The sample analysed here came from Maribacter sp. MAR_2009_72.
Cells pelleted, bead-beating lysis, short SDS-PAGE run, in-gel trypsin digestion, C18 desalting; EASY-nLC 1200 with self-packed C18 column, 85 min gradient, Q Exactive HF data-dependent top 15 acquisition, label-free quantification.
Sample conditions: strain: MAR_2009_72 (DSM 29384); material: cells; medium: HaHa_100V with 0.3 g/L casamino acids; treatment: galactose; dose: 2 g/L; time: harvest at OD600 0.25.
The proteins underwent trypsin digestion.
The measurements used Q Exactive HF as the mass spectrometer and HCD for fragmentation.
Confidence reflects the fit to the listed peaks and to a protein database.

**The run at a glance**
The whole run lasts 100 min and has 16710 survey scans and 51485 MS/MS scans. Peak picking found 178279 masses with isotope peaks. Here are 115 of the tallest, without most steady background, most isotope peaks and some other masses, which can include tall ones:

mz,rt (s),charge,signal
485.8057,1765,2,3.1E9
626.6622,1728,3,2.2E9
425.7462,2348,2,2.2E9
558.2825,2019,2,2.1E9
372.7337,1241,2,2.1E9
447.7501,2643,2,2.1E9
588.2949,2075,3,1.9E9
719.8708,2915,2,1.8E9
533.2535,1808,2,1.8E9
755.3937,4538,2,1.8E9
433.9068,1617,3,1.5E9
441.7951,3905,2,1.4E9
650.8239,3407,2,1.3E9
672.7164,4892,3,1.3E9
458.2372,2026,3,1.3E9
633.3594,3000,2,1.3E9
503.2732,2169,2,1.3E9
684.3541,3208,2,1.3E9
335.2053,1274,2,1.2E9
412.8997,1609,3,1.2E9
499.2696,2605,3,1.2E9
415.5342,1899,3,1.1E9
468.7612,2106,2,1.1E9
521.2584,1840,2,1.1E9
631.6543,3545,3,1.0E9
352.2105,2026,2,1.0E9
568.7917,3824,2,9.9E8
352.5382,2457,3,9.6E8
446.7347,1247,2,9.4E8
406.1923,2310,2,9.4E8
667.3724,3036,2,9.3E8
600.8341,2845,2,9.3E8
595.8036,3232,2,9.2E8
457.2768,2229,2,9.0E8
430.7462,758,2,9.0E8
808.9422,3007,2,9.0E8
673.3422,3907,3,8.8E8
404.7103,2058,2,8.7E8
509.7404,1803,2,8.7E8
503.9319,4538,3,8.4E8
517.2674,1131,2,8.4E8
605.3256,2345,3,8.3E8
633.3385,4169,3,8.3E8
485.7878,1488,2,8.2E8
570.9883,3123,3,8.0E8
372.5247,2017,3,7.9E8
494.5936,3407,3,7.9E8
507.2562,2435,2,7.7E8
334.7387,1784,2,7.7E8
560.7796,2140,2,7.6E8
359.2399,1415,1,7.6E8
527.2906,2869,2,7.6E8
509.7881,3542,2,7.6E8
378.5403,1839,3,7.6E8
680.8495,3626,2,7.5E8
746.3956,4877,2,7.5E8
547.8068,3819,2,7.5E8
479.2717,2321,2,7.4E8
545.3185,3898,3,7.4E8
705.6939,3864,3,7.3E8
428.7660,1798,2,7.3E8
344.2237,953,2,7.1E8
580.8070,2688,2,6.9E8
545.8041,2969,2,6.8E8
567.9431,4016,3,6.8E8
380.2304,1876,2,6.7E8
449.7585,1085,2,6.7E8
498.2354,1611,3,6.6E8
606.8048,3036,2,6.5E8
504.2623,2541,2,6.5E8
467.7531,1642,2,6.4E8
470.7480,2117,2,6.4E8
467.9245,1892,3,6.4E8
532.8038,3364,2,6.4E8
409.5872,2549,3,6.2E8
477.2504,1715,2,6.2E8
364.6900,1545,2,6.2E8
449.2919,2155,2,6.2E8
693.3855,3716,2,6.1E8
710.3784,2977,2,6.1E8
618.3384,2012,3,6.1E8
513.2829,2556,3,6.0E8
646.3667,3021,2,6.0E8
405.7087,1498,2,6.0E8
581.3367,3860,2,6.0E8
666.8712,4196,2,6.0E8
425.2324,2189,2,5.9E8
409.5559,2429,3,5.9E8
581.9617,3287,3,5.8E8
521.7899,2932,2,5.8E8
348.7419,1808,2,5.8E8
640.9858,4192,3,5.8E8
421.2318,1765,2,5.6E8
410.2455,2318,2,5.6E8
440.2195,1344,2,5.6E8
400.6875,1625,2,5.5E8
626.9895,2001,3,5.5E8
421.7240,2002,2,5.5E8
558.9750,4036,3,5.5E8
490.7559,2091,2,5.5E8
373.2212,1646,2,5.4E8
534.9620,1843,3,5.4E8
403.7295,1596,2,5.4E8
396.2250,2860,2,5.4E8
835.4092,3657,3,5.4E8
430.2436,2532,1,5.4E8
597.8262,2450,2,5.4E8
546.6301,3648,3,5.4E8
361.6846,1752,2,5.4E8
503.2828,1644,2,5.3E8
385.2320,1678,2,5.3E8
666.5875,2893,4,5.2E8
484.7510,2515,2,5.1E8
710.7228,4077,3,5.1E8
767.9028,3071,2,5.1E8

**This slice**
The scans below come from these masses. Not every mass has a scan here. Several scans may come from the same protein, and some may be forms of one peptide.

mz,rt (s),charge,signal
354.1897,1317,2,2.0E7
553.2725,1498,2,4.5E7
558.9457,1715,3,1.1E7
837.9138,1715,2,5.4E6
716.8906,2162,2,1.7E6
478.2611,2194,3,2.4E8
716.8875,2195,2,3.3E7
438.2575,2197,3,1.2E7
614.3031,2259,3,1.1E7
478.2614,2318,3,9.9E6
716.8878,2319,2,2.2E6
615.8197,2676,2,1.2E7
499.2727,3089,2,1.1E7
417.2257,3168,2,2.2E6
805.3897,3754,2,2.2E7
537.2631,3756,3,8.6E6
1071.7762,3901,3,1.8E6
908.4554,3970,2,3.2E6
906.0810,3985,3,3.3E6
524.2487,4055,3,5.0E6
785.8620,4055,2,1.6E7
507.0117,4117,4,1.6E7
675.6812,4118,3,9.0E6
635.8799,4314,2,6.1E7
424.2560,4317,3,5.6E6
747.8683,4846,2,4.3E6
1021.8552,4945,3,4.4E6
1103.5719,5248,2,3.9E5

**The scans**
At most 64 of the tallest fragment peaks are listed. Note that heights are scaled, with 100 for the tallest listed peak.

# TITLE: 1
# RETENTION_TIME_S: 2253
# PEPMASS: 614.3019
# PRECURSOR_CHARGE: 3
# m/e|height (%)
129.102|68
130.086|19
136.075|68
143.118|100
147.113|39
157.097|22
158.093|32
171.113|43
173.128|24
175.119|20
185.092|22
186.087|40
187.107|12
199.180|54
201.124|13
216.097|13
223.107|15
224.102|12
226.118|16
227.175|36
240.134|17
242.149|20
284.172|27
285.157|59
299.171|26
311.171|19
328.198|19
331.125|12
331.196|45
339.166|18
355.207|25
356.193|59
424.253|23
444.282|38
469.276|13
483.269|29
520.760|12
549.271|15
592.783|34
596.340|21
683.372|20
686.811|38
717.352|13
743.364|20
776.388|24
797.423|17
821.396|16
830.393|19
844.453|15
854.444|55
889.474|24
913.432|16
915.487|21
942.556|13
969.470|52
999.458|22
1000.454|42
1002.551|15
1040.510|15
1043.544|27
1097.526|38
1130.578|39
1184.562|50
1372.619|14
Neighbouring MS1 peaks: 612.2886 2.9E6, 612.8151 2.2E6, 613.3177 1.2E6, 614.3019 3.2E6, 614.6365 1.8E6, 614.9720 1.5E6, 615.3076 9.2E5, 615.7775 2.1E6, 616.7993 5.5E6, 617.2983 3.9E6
Ranking: {"GINALGMSGADGNSIQAHK": 0.99}
Assigned peaks: 147.113 is y1 | 284.172 is y2 | 355.207 is y3 | 483.269 is y4 | 596.340 is y5 | 683.372 is y6 | 797.423 is y7 | 854.444 is y8 | 969.470 is y9 | 1040.510 is y10 | 520.760 is y10++ | 1097.526 is y11 | 549.271 is y11++ | 1184.562 is y12 | 592.783 is y12++ | 1372.619 is y14 | 686.811 is y14++ | 743.364 is y15++ | 171.113 is b2 | 285.157 is b3 | 356.193 is b4 | 469.276 is b5 | 129.102 is y1-H2O | 130.086 is y1-NH3 | 339.166 is b4-NH3 | 143.118 is a2 | 328.198 is a4 | 158.093 is internal NA-CO | 173.128 is internal SI-CO | 186.087 is internal NA | 201.124 is internal SI | 216.097 is internal SGA | 242.149 is internal IQ | 299.171 is internal INA | 331.125 is internal SGAD

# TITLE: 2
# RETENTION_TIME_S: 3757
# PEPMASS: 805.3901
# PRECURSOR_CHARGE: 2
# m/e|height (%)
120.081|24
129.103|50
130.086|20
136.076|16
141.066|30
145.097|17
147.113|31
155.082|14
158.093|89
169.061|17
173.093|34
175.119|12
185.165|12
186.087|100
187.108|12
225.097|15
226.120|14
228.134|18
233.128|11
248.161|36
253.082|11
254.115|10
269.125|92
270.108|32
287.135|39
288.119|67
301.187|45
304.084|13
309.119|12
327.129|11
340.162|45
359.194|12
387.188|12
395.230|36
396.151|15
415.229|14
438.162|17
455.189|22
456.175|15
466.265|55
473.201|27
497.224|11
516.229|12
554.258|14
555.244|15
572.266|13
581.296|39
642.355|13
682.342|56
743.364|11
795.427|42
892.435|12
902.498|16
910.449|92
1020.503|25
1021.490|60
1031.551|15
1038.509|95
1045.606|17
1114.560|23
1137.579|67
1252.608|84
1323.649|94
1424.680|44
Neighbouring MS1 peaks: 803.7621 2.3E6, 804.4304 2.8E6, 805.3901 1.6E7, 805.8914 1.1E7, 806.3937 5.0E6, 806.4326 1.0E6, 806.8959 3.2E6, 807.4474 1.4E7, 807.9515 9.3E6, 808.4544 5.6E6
Ranking: {"NATADVQDLTDAFTK": 0.99}
From: Ribosome-recycling factor (frr, A0ABY0USS3, Maribacter dokdonensis)
Assigned peaks: 147.113 is y1 | 248.161 is y2 | 395.230 is y3 | 466.265 is y4 | 581.296 is y5 | 682.342 is y6 | 795.427 is y7 | 910.449 is y8 | 1038.509 is y9 | 1137.579 is y10 | 1252.608 is y11 | 1323.649 is y12 | 1424.680 is y13 | 186.087 is b2 | 287.135 is b3 | 473.201 is b5 | 572.266 is b6 | 129.103 is y1-H2O | 130.086 is y1-NH3 | 892.435 is y8-H2O | 1020.503 is y9-H2O | 1021.490 is y9-NH3 | 169.061 is b2-NH3 | 269.125 is b3-H2O | 270.108 is b3-NH3 | 340.162 is b4-H2O | 455.189 is b5-H2O | 456.175 is b5-NH3 | 554.258 is b6-H2O | 555.244 is b6-NH3 | 158.093 is a2 | 145.097 is internal AT-CO | 155.082 is internal AT-H2O | 173.093 is internal AT | 228.134 is internal VQ | 288.119 is internal TAD | 387.188 is internal TADV | 120.081 is immonium F

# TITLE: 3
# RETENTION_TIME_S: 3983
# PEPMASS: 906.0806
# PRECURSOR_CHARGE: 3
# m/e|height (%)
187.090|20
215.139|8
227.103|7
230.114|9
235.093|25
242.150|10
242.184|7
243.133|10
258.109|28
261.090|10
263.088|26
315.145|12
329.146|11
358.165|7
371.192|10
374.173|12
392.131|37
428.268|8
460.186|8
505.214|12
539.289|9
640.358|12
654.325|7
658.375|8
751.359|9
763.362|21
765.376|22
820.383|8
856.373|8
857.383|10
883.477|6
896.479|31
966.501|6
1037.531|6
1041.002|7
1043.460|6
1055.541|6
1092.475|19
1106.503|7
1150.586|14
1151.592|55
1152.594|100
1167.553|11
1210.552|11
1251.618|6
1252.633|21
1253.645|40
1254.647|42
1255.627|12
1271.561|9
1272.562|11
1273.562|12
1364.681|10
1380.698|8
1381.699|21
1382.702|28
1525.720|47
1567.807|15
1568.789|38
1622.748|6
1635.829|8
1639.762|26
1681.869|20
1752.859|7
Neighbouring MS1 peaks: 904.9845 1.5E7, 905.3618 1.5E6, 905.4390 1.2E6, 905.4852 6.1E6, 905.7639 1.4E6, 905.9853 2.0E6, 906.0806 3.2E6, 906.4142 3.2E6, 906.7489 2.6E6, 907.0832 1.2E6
Ranking: {"MMELMADAAINPNFTQEEFEKEK": 0.90}
Assigned peaks: 1167.553 is y9 | 1525.720 is y12 | 763.362 is y12++ | 1639.762 is y13 | 820.383 is y13++ | 1752.859 is y14 | 1041.002 is y18++ | 263.088 is b2 | 392.131 is b3 | 505.214 is b4 | 235.093 is a2 | 258.109 is internal ADA | 329.146 is internal ADAA | 371.192 is internal DAAI | 374.173 is internal MEL

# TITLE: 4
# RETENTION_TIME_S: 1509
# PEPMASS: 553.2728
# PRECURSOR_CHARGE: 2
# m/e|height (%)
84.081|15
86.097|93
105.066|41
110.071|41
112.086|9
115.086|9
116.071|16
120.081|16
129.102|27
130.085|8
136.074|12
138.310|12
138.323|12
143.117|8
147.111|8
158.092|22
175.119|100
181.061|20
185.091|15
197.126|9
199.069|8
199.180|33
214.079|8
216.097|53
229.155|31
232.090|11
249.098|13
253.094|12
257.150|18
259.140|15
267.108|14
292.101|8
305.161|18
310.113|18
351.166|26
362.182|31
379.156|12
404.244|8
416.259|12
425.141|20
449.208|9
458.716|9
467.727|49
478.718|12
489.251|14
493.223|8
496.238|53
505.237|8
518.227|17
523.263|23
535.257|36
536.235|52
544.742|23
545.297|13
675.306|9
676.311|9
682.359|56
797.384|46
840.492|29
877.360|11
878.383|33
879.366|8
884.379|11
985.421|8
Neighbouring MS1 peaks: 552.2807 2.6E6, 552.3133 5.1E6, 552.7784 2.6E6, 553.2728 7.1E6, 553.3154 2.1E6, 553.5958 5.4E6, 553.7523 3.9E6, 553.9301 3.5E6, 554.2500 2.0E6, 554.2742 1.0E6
Ranking: unassigned

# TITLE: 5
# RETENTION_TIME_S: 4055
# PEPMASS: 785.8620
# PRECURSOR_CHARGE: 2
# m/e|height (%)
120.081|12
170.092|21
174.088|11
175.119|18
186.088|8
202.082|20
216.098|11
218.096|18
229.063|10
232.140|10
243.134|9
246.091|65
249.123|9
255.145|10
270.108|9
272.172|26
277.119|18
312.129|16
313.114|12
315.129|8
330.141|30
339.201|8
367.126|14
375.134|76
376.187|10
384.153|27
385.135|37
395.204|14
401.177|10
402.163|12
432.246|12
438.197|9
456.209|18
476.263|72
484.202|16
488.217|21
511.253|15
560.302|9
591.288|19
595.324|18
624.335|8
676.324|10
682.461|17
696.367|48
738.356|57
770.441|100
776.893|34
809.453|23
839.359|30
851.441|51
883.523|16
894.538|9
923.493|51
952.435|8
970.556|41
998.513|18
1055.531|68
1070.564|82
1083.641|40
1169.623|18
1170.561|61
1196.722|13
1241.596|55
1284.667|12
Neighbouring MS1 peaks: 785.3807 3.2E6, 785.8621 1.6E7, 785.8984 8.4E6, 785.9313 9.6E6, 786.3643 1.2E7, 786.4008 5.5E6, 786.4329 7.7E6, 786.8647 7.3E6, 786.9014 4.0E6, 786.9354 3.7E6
Ranking: {"NSQADGFIFDGFPR": 0.90}
Assigned peaks: 175.119 is y1 | 272.172 is y2 | 476.263 is y4 | 591.288 is y5 | 738.356 is y6 | 851.441 is y7 | 998.513 is y8 | 1055.531 is y9 | 1170.561 is y10 | 1241.596 is y11 | 202.082 is b2 | 330.141 is b3 | 401.177 is b4 | 255.145 is y2-NH3 | 676.324 is y12-H2O++ | 312.129 is b3-H2O | 313.114 is b3-NH3 | 384.153 is b4-NH3 | 174.088 is a2 | 315.129 is internal QAD | 376.187 is internal IFD | 120.081 is immonium F
Probable co-eluting peptide: QGTDVFNITSLYGR (2+), giving 186.088 is b2 | 232.140 is y2 | 395.204 is y3 | 402.163 is b4 | 595.324 is y5 | 696.367 is y6 | 809.453 is y7 | 923.493 is y8 | 1070.564 is y9 | 1284.667 is y11

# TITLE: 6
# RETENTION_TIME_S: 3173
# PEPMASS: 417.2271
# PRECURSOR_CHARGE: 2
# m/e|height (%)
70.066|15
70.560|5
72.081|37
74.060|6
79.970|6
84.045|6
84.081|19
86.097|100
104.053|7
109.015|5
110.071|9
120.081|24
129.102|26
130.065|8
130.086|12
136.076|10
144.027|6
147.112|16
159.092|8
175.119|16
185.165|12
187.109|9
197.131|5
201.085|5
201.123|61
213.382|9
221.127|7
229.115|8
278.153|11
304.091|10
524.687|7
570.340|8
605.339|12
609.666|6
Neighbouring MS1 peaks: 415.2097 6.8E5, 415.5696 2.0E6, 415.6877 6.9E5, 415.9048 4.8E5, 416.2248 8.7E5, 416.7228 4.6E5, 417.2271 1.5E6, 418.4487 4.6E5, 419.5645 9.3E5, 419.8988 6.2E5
Ranking: no peptide assigned

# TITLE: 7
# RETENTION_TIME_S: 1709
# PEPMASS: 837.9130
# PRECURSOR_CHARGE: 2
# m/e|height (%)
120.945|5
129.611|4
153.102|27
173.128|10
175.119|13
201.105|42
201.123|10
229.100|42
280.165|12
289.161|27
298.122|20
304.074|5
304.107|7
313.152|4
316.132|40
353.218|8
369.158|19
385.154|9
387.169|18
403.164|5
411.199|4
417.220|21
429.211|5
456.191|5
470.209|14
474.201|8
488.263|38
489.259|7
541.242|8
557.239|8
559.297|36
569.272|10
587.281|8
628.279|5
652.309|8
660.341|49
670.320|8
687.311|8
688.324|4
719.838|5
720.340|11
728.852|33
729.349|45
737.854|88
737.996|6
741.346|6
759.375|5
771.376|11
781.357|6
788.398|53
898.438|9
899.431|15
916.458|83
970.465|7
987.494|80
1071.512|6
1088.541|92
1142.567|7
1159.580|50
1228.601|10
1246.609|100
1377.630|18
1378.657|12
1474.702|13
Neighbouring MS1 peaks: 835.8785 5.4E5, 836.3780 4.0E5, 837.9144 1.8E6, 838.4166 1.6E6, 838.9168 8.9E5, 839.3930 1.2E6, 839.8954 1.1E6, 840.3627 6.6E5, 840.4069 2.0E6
Ranking: {"ISPMSATAQQTAAQNR": 0.99}
From: Uncharacterized protein (CJ263_10870, A0A223V5U0, Maribacter cobaltidurans)
Assigned peaks: 175.119 is y1 | 289.161 is y2 | 417.220 is y3 | 559.297 is y5 | 660.341 is y6 | 788.398 is y7 | 916.458 is y8 | 987.494 is y9 | 1088.541 is y10 | 1159.580 is y11 | 1246.609 is y12 | 1474.702 is y14 | 737.854 is y14++ | 201.123 is b2 | 429.211 is b4 | 587.281 is b6 | 759.375 is b8 | 771.376 is y7-NH3 | 898.438 is y8-H2O | 899.431 is y8-NH3 | 970.465 is y9-NH3 | 1071.512 is y10-NH3 | 1228.601 is y12-H2O | 728.852 is y14-H2O++ | 729.349 is y14-NH3++ | 280.165 is b3-H2O | 569.272 is b6-H2O | 670.320 is b7-H2O | 173.128 is a2 | 201.105 is internal PM-CO | 229.100 is internal PM | 298.122 is internal SPM-H2O | 316.132 is internal SPM | 387.169 is internal PMSA | 403.164 is internal SPMS

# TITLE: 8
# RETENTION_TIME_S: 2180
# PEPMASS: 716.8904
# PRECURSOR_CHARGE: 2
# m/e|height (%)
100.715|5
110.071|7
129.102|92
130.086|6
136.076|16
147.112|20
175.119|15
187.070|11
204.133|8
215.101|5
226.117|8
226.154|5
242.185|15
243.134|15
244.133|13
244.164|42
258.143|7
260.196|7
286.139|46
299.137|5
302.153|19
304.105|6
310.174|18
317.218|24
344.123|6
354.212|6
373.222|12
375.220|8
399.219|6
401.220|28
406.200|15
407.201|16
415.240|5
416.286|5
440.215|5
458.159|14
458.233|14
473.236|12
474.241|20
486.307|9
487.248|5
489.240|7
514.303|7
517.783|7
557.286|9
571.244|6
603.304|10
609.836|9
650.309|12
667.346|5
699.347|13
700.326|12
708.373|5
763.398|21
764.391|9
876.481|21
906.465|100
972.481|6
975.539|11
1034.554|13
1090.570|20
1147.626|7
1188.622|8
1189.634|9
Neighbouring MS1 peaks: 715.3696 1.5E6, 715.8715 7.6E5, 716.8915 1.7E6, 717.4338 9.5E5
Ranking: {"VDKDVILYDQPK": 0.99}
Assigned peaks: 147.112 is y1 | 244.164 is y2 | 487.248 is y4 | 650.309 is y5 | 763.398 is y6 | 876.481 is y7 | 975.539 is y8 | 1090.570 is y9 | 609.836 is y10++ | 667.346 is y11++ | 215.101 is b2 | 458.233 is b4 | 557.286 is b5 | 129.102 is y1-H2O | 130.086 is y1-NH3 | 226.154 is y2-H2O | 354.212 is y3-H2O | 440.215 is b4-H2O | 708.373 is p-NH3++ | 136.076 is immonium Y

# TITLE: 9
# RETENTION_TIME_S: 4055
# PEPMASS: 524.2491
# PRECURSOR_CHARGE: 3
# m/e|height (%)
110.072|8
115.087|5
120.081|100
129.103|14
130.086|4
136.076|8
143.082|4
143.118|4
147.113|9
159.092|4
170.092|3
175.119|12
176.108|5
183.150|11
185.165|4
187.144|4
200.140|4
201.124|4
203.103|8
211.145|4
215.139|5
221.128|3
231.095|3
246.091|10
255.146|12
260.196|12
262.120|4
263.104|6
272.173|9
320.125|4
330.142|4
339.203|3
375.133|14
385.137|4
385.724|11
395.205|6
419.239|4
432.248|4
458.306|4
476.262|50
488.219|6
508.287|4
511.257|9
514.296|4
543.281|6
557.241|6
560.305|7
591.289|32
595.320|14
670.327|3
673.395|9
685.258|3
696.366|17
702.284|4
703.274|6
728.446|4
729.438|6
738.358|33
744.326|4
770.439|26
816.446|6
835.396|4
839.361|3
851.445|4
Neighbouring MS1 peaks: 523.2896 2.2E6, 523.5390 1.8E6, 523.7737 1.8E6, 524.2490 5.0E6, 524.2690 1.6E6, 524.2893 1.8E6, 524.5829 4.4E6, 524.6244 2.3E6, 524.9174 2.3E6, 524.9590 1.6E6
Same neutral mass as scan 5, in a different charge state and at about the same time. Shared peaks include scan 5's b3, y1, y2, y4, y5, y6 and y7.
Ranking: {"NSQADGFIFDGFPR": 0.99}
Assigned peaks: 175.119 is y1 | 272.173 is y2 | 419.239 is y3 | 476.262 is y4 | 591.289 is y5 | 738.358 is y6 | 851.445 is y7 | 330.142 is b3 | 255.146 is y2-NH3 | 702.284 is b7-H2O | 703.274 is b7-NH3 | 263.104 is internal FD | 320.125 is internal DGF | 120.081 is immonium F
Probable co-eluting peptide: NMEIISIPLQGDLK (3+), giving 147.113 is y1 | 246.091 is b2 | 260.196 is y2 | 375.133 is b3 | 432.248 is y4 | 488.219 is b4 | 560.305 is y5 | 770.439 is y7

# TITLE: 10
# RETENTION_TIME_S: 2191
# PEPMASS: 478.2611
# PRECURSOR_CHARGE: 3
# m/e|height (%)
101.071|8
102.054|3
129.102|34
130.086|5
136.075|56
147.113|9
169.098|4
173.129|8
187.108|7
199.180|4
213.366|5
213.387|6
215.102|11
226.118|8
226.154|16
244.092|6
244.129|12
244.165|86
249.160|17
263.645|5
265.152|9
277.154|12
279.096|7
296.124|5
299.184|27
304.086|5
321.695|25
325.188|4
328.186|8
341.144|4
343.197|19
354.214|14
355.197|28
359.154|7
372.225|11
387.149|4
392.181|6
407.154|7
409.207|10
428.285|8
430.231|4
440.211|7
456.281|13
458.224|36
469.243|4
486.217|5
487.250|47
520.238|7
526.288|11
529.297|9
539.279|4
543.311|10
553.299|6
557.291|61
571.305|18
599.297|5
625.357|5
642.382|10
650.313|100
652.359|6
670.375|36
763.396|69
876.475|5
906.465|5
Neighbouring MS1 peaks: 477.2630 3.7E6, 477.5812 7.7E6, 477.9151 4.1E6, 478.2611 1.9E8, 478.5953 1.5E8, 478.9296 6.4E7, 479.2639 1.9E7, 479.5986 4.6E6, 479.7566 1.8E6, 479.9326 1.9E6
Same neutral mass as scan 8, at another charge and at about the same time. The peaks in common include that scan's b4, b5, y1, y2, y4, y5, y6 and y7.
Ranking: {"VDKDVILYDQPK": 0.99}
Assigned peaks: 147.113 is y1 | 244.165 is y2 | 372.225 is y3 | 487.250 is y4 | 244.129 is y4++ | 650.313 is y5 | 763.396 is y6 | 876.475 is y7 | 215.102 is b2 | 343.197 is b3 | 458.224 is b4 | 557.291 is b5 | 670.375 is b6 | 129.102 is y1-H2O | 130.086 is y1-NH3 | 226.154 is y2-H2O | 354.214 is y3-H2O | 355.197 is y3-NH3 | 469.243 is y4-H2O | 430.231 is y7-NH3++ | 325.188 is b3-H2O | 440.211 is b4-H2O | 539.279 is b5-H2O | 652.359 is b6-H2O | 187.108 is a2 | 529.297 is a5 | 642.382 is a6 | 226.118 is internal QP | 244.092 is internal DQ | 249.160 is internal LY-CO | 277.154 is internal LY | 279.096 is internal YD | 328.186 is internal DVI | 341.144 is internal DQP | 359.154 is internal DKD | 392.181 is internal LYD | 407.154 is internal YDQ | 456.281 is internal KDVI | 520.238 is internal LYDQ | 101.071 is immonium Q | 136.075 is immonium Y

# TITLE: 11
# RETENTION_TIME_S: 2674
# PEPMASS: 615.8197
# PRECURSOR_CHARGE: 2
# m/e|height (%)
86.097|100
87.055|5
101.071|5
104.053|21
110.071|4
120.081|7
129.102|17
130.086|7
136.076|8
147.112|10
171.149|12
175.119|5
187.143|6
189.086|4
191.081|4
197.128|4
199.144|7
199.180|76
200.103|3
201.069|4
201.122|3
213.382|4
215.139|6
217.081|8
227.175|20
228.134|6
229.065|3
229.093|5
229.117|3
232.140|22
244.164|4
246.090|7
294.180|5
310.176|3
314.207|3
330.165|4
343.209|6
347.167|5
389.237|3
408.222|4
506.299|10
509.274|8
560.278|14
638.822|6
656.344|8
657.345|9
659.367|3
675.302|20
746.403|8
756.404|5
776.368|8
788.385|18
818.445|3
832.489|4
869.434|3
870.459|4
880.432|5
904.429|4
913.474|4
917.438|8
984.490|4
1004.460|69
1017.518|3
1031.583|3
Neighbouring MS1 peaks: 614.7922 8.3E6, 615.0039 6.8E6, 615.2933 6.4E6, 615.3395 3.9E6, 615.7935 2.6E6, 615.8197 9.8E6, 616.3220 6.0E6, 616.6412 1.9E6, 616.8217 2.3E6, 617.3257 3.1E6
Ranking: {"LISELDNVDGR": 0.99}
Assigned peaks: 175.119 is y1 | 232.140 is y2 | 347.167 is y3 | 560.278 is y5 | 675.302 is y6 | 788.385 is y7 | 917.438 is y8 | 1004.460 is y9 | 227.175 is b2 | 314.207 is b3 | 199.180 is a2 | 189.086 is internal SE-CO | 201.122 is internal IS | 217.081 is internal SE | 229.117 is internal LD | 330.165 is internal ISE | 86.097 is immonium L/I | 87.055 is immonium N

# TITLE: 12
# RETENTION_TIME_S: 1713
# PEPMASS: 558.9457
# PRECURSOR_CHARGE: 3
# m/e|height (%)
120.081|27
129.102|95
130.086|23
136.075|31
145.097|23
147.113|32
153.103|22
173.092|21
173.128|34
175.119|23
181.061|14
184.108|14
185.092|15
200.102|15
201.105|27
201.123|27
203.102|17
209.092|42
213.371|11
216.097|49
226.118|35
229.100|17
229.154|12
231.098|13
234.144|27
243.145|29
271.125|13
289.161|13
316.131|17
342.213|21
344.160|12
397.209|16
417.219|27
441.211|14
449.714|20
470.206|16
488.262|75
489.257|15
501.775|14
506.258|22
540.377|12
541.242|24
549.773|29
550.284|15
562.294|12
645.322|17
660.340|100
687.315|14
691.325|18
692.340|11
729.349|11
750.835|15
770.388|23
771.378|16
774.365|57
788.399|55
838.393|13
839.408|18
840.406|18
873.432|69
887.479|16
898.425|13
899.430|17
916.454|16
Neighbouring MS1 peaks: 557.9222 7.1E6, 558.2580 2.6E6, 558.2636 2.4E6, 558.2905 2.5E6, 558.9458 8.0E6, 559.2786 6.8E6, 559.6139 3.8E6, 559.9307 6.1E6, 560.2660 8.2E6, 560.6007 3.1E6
Same neutral mass as scan 7, in a different charge state and at about the same time. Shared peaks include scan 7's b2, y1, y2, y3, y6, y7 and y8.
Ranking: {"ISPMSATAQQTAAQNR": 0.99}
From: Uncharacterized protein (CJ263_10870, A0A223V5U0, Maribacter cobaltidurans)
Assigned peaks: 175.119 is y1 | 289.161 is y2 | 417.219 is y3 | 488.262 is y4 | 660.340 is y6 | 788.399 is y7 | 916.454 is y8 | 201.123 is b2 | 770.388 is y7-H2O | 771.378 is y7-NH3 | 899.430 is y8-NH3 | 729.349 is y14-NH3++ | 173.128 is a2 | 316.131 is internal SPM

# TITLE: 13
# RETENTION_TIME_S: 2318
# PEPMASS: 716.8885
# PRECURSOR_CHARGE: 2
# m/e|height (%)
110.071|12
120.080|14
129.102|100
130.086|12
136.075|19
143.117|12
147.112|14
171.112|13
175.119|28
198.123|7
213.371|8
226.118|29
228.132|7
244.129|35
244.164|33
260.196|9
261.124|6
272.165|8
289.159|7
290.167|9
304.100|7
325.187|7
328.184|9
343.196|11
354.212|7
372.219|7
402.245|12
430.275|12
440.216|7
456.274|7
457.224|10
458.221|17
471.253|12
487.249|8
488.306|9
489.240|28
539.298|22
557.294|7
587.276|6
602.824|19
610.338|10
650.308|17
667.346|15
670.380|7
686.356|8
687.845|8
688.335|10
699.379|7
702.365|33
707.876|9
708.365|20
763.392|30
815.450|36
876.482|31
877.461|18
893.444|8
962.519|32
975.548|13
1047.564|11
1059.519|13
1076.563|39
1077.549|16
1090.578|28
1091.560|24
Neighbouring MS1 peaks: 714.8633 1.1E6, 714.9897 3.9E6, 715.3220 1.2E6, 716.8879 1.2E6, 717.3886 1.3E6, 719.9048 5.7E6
The same neutral mass as scan 10, at another charge, but 2 min later. The peaks in common include that scan's b6, y1, y2, y3, y4, y5, y6 and y7.
Ranking: {"VDKDVILYDQPK": 0.99}
Assigned peaks: 147.112 is y1 | 244.164 is y2 | 372.219 is y3 | 487.249 is y4 | 650.308 is y5 | 763.392 is y6 | 876.482 is y7 | 975.548 is y8 | 1090.578 is y9 | 667.346 is y11++ | 343.196 is b3 | 458.221 is b4 | 557.294 is b5 | 670.380 is b6 | 129.102 is y1-H2O | 130.086 is y1-NH3 | 354.212 is y3-H2O | 325.187 is b3-H2O | 440.216 is b4-H2O | 707.876 is p-H2O++ | 708.365 is p-NH3++ | 328.184 is internal DVI | 136.075 is immonium Y

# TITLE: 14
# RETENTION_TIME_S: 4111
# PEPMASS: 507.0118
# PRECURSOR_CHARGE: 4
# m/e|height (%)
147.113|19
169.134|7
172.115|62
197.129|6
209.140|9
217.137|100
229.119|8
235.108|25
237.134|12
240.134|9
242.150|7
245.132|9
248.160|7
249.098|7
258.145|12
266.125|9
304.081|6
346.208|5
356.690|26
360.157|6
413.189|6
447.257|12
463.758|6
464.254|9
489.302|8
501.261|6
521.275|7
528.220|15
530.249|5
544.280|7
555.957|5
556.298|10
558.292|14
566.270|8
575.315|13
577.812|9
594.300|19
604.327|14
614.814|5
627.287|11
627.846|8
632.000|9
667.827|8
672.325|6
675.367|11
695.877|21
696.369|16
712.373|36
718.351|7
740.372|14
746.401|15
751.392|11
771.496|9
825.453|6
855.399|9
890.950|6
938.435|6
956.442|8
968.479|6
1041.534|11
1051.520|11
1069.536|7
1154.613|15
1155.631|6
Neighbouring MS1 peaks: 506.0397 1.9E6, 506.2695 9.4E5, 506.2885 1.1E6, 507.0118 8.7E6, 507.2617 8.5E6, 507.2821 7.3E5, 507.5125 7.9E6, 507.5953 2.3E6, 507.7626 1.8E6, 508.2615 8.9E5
Ranking: {"MIDFQHVLDTIHQTAQK": 0.99}
Assigned peaks: 147.113 is y1 | 346.208 is y3 | 447.257 is y4 | 575.315 is y5 | 712.373 is y6 | 356.690 is y6++ | 825.453 is y7 | 463.758 is y8++ | 1041.534 is y9 | 521.275 is y9++ | 1154.613 is y10 | 577.812 is y10++ | 695.877 is y12++ | 464.254 is y12+++ | 555.957 is y14+++ | 890.950 is y15++ | 594.300 is y15+++ | 632.000 is y16+++ | 245.132 is b2 | 360.157 is b3 | 258.145 is y2-NH3 | 558.292 is y5-NH3 | 751.392 is y13-NH3++ | 217.137 is a2 | 209.140 is internal HV-CO | 229.119 is internal ID | 237.134 is internal HV | 266.125 is internal QH | 528.220 is internal DFQH
Probable co-eluting peptide: TELIDAMAADAGITK (3+), giving 248.160 is y2 | 489.302 is y5 | 604.327 is y6 | 675.367 is y7 | 746.401 is y8

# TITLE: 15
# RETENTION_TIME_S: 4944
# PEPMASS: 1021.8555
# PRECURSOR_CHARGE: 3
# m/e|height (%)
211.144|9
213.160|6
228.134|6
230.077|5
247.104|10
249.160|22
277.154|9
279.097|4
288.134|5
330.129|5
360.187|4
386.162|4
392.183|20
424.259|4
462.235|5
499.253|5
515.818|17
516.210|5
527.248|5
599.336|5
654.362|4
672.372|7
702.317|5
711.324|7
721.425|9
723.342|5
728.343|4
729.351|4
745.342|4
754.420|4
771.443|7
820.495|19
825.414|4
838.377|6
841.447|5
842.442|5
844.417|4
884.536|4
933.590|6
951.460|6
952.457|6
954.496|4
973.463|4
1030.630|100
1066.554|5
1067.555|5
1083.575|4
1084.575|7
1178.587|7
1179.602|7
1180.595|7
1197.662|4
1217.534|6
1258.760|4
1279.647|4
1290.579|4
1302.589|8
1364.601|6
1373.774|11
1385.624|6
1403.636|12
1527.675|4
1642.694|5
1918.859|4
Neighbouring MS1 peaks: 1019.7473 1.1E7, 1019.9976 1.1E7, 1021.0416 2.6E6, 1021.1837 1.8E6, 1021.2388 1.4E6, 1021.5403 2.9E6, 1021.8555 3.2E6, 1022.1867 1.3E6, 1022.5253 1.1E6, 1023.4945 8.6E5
Ranking: {"IYDYFEDDKLTWVDDIPIVNTFVLK via the M+2 peak": 0.99}
Assigned peaks: 721.425 is y6 | 820.495 is y7 | 933.590 is y8 | 1030.630 is y9 | 515.818 is y9++ | 1258.760 is y11 | 1373.774 is y12 | 277.154 is b2 | 392.183 is b3 | 702.317 is b5 | 1302.589 is b10 | 1403.636 is b11 | 1918.859 is b15 | 1385.624 is b11-H2O | 249.160 is a2 | 211.144 is internal IP | 213.160 is internal IV | 279.097 is internal YD | 288.134 is internal TW | 330.129 is internal VDD | 424.259 is internal PIVN | 462.235 is internal VNTF | 516.210 is internal WVDD | 672.372 is internal PIVNTF

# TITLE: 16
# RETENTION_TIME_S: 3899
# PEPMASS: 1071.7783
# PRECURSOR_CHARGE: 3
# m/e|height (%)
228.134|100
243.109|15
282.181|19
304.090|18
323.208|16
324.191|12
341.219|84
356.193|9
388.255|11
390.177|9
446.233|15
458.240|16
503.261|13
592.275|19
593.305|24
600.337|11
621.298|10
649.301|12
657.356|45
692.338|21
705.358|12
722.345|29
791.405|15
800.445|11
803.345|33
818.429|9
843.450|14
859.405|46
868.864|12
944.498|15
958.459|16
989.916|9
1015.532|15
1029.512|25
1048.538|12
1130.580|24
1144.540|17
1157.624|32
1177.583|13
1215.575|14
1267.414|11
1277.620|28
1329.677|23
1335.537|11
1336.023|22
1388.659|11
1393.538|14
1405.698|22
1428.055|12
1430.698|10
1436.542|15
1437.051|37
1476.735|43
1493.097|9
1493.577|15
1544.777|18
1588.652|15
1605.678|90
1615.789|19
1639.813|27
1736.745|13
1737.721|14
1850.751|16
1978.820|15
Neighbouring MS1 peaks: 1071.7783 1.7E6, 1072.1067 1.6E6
Ranking: unknown

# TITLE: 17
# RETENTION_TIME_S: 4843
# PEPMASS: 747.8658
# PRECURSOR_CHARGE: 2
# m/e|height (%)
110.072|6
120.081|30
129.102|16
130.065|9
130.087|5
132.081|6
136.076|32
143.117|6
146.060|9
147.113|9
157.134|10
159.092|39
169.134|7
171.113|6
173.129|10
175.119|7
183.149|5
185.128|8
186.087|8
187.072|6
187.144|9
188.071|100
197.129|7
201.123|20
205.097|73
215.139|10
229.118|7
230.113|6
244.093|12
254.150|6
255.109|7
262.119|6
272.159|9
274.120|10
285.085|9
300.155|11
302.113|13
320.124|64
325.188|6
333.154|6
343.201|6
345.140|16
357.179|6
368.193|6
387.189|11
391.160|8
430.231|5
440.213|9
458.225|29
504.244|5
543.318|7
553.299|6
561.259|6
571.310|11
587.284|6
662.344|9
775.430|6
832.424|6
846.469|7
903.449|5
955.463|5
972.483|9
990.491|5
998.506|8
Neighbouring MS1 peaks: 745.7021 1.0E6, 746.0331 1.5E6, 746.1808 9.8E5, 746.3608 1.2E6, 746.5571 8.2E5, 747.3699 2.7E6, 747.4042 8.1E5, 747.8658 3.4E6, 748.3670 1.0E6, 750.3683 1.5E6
Ranking: {"ITQDIFNASLADW via the M+1 peak": 0.50, "LTQDIFNASLADW via the M+1 peak": 0.50}
From: Uncharacterized protein (CJ263_10870, A0A223V5U0, Maribacter cobaltidurans)
Assigned peaks under the best match: 205.097 is y1 | 320.124 is y2 | 391.160 is y3 | 504.244 is y4 | 215.139 is b2 | 343.201 is b3 | 458.225 is b4 | 571.310 is b5 | 832.424 is b7 | 990.491 is b9 | 302.113 is y2-H2O | 197.129 is b2-H2O | 325.188 is b3-H2O | 440.213 is b4-H2O | 553.299 is b5-H2O | 972.483 is b9-H2O | 187.144 is a2 | 430.231 is a4 | 543.318 is a5 | 157.134 is internal LA-CO | 173.129 is internal SL-CO | 185.128 is internal LA | 186.087 is internal NA | 187.072 is internal AD | 201.123 is internal SL | 229.118 is internal DI | 230.113 is internal TQ | 244.093 is internal QD | 254.150 is internal ASL-H2O | 262.119 is internal FN | 272.159 is internal ASL | 300.155 is internal LAD | 333.154 is internal FNA | 345.140 is internal TQD | 357.179 is internal QDI | 387.189 is internal SLAD | 120.081 is immonium F | 159.092 is immonium W

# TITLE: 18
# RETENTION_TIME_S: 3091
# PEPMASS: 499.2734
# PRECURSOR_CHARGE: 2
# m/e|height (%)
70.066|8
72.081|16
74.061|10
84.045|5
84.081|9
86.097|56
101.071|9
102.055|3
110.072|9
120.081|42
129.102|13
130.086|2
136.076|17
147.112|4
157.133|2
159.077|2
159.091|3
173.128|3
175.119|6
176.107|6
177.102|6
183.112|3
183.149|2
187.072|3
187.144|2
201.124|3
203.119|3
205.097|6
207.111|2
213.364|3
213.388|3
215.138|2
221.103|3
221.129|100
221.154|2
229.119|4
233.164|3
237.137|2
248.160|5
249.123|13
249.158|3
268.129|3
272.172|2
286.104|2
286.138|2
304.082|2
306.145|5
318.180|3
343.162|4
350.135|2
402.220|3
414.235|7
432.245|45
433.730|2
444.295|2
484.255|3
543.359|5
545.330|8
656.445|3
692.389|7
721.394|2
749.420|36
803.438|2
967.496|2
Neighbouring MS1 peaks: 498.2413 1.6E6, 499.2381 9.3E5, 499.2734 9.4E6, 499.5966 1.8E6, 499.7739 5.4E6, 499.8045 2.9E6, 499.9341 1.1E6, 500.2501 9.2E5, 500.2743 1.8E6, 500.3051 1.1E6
Ranking: {"TFGFLPSTK": 0.99}
From: CubicO group peptidase, beta-lactamase class C family (SAMN05192545_3258, A0ABY0UWD6, Maribacter dokdonensis)
Assigned peaks: 147.112 is y1 | 248.160 is y2 | 432.245 is y4 | 545.330 is y5 | 692.389 is y6 | 749.420 is y7 | 249.123 is b2 | 306.145 is b3 | 129.102 is y1-H2O | 130.086 is y1-NH3 | 414.235 is y4-H2O | 74.061 is a1 | 221.129 is a2 | 177.102 is internal FG-CO | 205.097 is internal FG | 268.129 is internal PST-H2O | 286.138 is internal PST | 318.180 is internal GFL | 70.066 is immonium P | 84.081 is immonium K-NH3 | 86.097 is immonium L/I | 120.081 is immonium F

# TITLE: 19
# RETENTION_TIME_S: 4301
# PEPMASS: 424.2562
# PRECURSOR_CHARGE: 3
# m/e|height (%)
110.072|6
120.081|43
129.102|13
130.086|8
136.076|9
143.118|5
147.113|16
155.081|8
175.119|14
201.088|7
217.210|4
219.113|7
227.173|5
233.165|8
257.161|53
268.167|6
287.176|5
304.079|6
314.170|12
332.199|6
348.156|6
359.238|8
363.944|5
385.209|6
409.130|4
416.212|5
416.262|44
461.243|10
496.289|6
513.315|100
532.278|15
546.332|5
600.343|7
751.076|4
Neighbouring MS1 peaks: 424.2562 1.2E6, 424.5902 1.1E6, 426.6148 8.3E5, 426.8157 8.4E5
Ranking: {"LFAELAIPGLAR": 0.99}
Assigned peaks: 175.119 is y1 | 359.238 is y3 | 416.262 is y4 | 513.315 is y5 | 257.161 is y5++ | 332.199 is b3 | 461.243 is b4 | 496.289 is y5-NH3 | 233.165 is a2 | 155.081 is internal PG | 201.088 is internal AE | 219.113 is internal FA | 268.167 is internal IPG | 314.170 is internal AEL | 348.156 is internal FAE | 385.209 is internal AELA | 120.081 is immonium F

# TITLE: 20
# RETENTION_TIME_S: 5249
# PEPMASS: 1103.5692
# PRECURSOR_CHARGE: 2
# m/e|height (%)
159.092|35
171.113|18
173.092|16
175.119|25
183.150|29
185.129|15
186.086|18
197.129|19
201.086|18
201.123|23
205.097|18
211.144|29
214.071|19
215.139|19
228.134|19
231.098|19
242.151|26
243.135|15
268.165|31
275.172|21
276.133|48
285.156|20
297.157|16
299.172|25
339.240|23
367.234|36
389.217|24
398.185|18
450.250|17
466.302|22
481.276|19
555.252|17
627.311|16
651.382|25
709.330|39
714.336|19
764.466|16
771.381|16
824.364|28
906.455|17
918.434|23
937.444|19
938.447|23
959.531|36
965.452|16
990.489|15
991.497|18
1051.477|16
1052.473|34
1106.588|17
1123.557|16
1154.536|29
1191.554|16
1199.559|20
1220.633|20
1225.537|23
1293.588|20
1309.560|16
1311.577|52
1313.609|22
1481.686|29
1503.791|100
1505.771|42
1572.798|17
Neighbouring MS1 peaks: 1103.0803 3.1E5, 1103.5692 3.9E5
Ranking: not identified

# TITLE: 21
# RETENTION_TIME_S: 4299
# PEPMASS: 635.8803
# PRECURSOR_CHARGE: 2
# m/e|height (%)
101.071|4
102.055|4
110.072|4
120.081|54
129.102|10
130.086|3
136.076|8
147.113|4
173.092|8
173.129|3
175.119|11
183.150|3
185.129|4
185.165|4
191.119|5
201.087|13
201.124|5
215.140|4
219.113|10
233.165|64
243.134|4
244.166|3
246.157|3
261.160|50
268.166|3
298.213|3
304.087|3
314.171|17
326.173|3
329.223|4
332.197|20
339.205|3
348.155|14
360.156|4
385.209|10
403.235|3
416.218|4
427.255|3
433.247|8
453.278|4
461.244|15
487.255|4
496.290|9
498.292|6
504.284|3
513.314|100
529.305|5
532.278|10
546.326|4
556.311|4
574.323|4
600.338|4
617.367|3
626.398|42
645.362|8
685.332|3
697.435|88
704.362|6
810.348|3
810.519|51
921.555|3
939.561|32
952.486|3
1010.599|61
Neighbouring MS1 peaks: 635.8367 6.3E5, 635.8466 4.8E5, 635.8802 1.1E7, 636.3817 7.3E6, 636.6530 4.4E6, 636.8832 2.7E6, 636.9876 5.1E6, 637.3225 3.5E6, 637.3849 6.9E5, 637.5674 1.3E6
Same neutral mass as scan 19, at another charge and at about the same time. Recurring here: scan 19's b3, b4, y1 and y5.
Ranking: {"LFAELAIPGLAR": 0.99}
Assigned peaks: 175.119 is y1 | 246.157 is y2 | 513.314 is y5 | 626.398 is y6 | 697.435 is y7 | 810.519 is y8 | 939.561 is y9 | 1010.599 is y10 | 261.160 is b2 | 332.197 is b3 | 461.244 is b4 | 574.323 is b5 | 645.362 is b6 | 496.290 is y5-NH3 | 921.555 is y9-H2O | 556.311 is b5-H2O | 233.165 is a2 | 433.247 is a4 | 546.326 is a5 | 617.367 is a6 | 173.092 is internal AE-CO | 185.129 is internal LA | 191.119 is internal FA-CO | 201.087 is internal AE | 215.140 is internal EL-CO | 219.113 is internal FA | 243.134 is internal EL | 268.166 is internal IPG | 298.213 is internal LAI | 314.171 is internal AEL | 339.205 is internal AIPG | 348.155 is internal FAE | 385.209 is internal AELA | 427.255 is internal ELAI | 102.055 is immonium E | 120.081 is immonium F

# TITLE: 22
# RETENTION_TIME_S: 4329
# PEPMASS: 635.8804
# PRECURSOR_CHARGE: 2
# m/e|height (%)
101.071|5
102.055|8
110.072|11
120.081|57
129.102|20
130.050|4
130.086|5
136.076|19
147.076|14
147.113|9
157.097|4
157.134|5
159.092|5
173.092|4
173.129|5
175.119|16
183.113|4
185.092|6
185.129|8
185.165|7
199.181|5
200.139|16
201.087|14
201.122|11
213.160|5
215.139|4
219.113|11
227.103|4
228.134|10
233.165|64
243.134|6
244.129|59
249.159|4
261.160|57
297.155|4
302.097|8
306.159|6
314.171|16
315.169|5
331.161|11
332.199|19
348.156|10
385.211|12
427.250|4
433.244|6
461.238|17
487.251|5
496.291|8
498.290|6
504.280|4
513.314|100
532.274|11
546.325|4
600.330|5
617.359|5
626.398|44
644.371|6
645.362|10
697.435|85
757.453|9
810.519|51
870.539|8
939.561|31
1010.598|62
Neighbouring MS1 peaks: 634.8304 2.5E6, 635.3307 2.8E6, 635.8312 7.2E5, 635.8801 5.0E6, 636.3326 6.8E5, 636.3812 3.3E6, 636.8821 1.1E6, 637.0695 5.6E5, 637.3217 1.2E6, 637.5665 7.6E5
The same precursor as scan 21. Recurring here: that scan's b6, y1, y5, y6, y7, y8, y9 and y10.
Ranking: {"LFAELAIPGLAR": 0.99}
Assigned peaks: 175.119 is y1 | 513.314 is y5 | 626.398 is y6 | 697.435 is y7 | 810.519 is y8 | 939.561 is y9 | 1010.598 is y10 | 261.160 is b2 | 332.199 is b3 | 461.238 is b4 | 645.362 is b6 | 496.291 is y5-NH3 | 233.165 is a2 | 433.244 is a4 | 157.134 is internal LA-CO | 173.092 is internal AE-CO | 185.129 is internal LA | 201.087 is internal AE | 215.139 is internal EL-CO | 219.113 is internal FA | 243.134 is internal EL | 314.171 is internal AEL | 348.156 is internal FAE | 385.211 is internal AELA | 102.055 is immonium E | 120.081 is immonium F

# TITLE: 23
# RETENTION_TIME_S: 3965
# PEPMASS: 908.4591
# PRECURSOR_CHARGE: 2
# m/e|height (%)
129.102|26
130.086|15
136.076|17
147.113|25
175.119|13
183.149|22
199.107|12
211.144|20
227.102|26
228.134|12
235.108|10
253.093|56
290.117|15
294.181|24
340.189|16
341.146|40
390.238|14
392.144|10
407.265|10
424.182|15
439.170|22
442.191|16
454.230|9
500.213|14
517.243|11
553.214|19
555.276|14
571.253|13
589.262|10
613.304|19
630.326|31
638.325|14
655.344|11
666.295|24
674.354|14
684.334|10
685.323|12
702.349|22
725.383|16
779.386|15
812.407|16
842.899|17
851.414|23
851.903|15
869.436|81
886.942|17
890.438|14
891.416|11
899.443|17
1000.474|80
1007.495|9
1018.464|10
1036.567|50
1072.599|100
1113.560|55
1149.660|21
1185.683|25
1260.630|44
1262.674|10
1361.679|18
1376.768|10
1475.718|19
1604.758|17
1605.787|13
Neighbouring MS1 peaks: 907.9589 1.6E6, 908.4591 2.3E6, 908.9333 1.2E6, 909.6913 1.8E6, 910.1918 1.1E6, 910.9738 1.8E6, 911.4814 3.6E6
Ranking: {"LPENTFLMGSSSGSLFK via the M+1 peak": 0.99}
Assigned peaks: 147.113 is y1 | 294.181 is y2 | 407.265 is y3 | 725.383 is y7 | 812.407 is y8 | 869.436 is y9 | 1000.474 is y10 | 1113.560 is y11 | 1260.630 is y12 | 1361.679 is y13 | 1475.718 is y14 | 1604.758 is y15 | 851.414 is y16++ | 211.144 is b2 | 340.189 is b3 | 454.230 is b4 | 555.276 is b5 | 702.349 is b6 | 129.102 is y1-H2O | 130.086 is y1-NH3 | 390.238 is y3-NH3 | 842.899 is y16-NH3++ | 684.334 is b6-H2O | 685.323 is b6-NH3 | 183.149 is a2 | 674.354 is a6 | 899.443 is p-NH3++ | 199.107 is internal PE-CO | 227.102 is internal PE | 341.146 is internal PEN | 442.191 is internal PENT | 589.262 is internal PENTF

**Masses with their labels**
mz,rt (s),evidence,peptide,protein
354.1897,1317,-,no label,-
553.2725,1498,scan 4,no label,-
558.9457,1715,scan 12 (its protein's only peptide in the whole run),ISPMSATAQQTAAQNR,Uncharacterized protein (A0A223V5U0) (rests on one peptide)
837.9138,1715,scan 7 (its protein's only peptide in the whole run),ISPMSATAQQTAAQNR,Uncharacterized protein (A0A223V5U0) (rests on one peptide)
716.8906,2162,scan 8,VDKDVILYDQPK,-
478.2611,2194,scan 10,VDKDVILYDQPK,-
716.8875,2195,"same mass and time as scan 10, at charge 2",VDKDVILYDQPK,-
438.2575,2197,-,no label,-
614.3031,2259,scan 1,GINALGMSGADGNSIQAHK,-
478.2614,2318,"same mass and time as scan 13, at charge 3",VDKDVILYDQPK,-
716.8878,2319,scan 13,VDKDVILYDQPK,-
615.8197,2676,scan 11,LISELDNVDGR,-
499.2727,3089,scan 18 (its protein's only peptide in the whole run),TFGFLPSTK,"CubicO group peptidase, beta-lactamase class C family (A0ABY0UWD6) (rests on one peptide)"
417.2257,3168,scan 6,no label,-
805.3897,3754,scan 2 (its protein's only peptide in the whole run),NATADVQDLTDAFTK,frr (rests on one peptide)
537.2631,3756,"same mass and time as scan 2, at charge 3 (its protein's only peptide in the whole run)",NATADVQDLTDAFTK,frr (rests on one peptide)
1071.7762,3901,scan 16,no label,-
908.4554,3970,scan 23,LPENTFLMGSSSGSLFK via the M+1 peak,-
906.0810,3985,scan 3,MMELMADAAINPNFTQEEFEKEK,-
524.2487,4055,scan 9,NSQADGFIFDGFPR,-
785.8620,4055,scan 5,NSQADGFIFDGFPR,-
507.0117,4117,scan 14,MIDFQHVLDTIHQTAQK,-
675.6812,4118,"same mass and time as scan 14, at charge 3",MIDFQHVLDTIHQTAQK,-
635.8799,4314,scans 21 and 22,LFAELAIPGLAR,-
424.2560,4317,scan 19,LFAELAIPGLAR,-
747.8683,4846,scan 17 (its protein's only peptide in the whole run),ITQDIFNASLADW via the M+1 peak (I or L uncertain),Uncharacterized protein (A0A223V5U0) (rests on one peptide)
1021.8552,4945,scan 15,IYDYFEDDKLTWVDDIPIVNTFVLK via the M+2 peak,-
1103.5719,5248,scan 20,no label,-

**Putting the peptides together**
- Scans 7, 12 and 17: 2 peptides of Uncharacterized protein (CJ263_10870, A0A223V5U0, Maribacter cobaltidurans). These scans cover residues 86-101 and 151-163 of its 163 residues.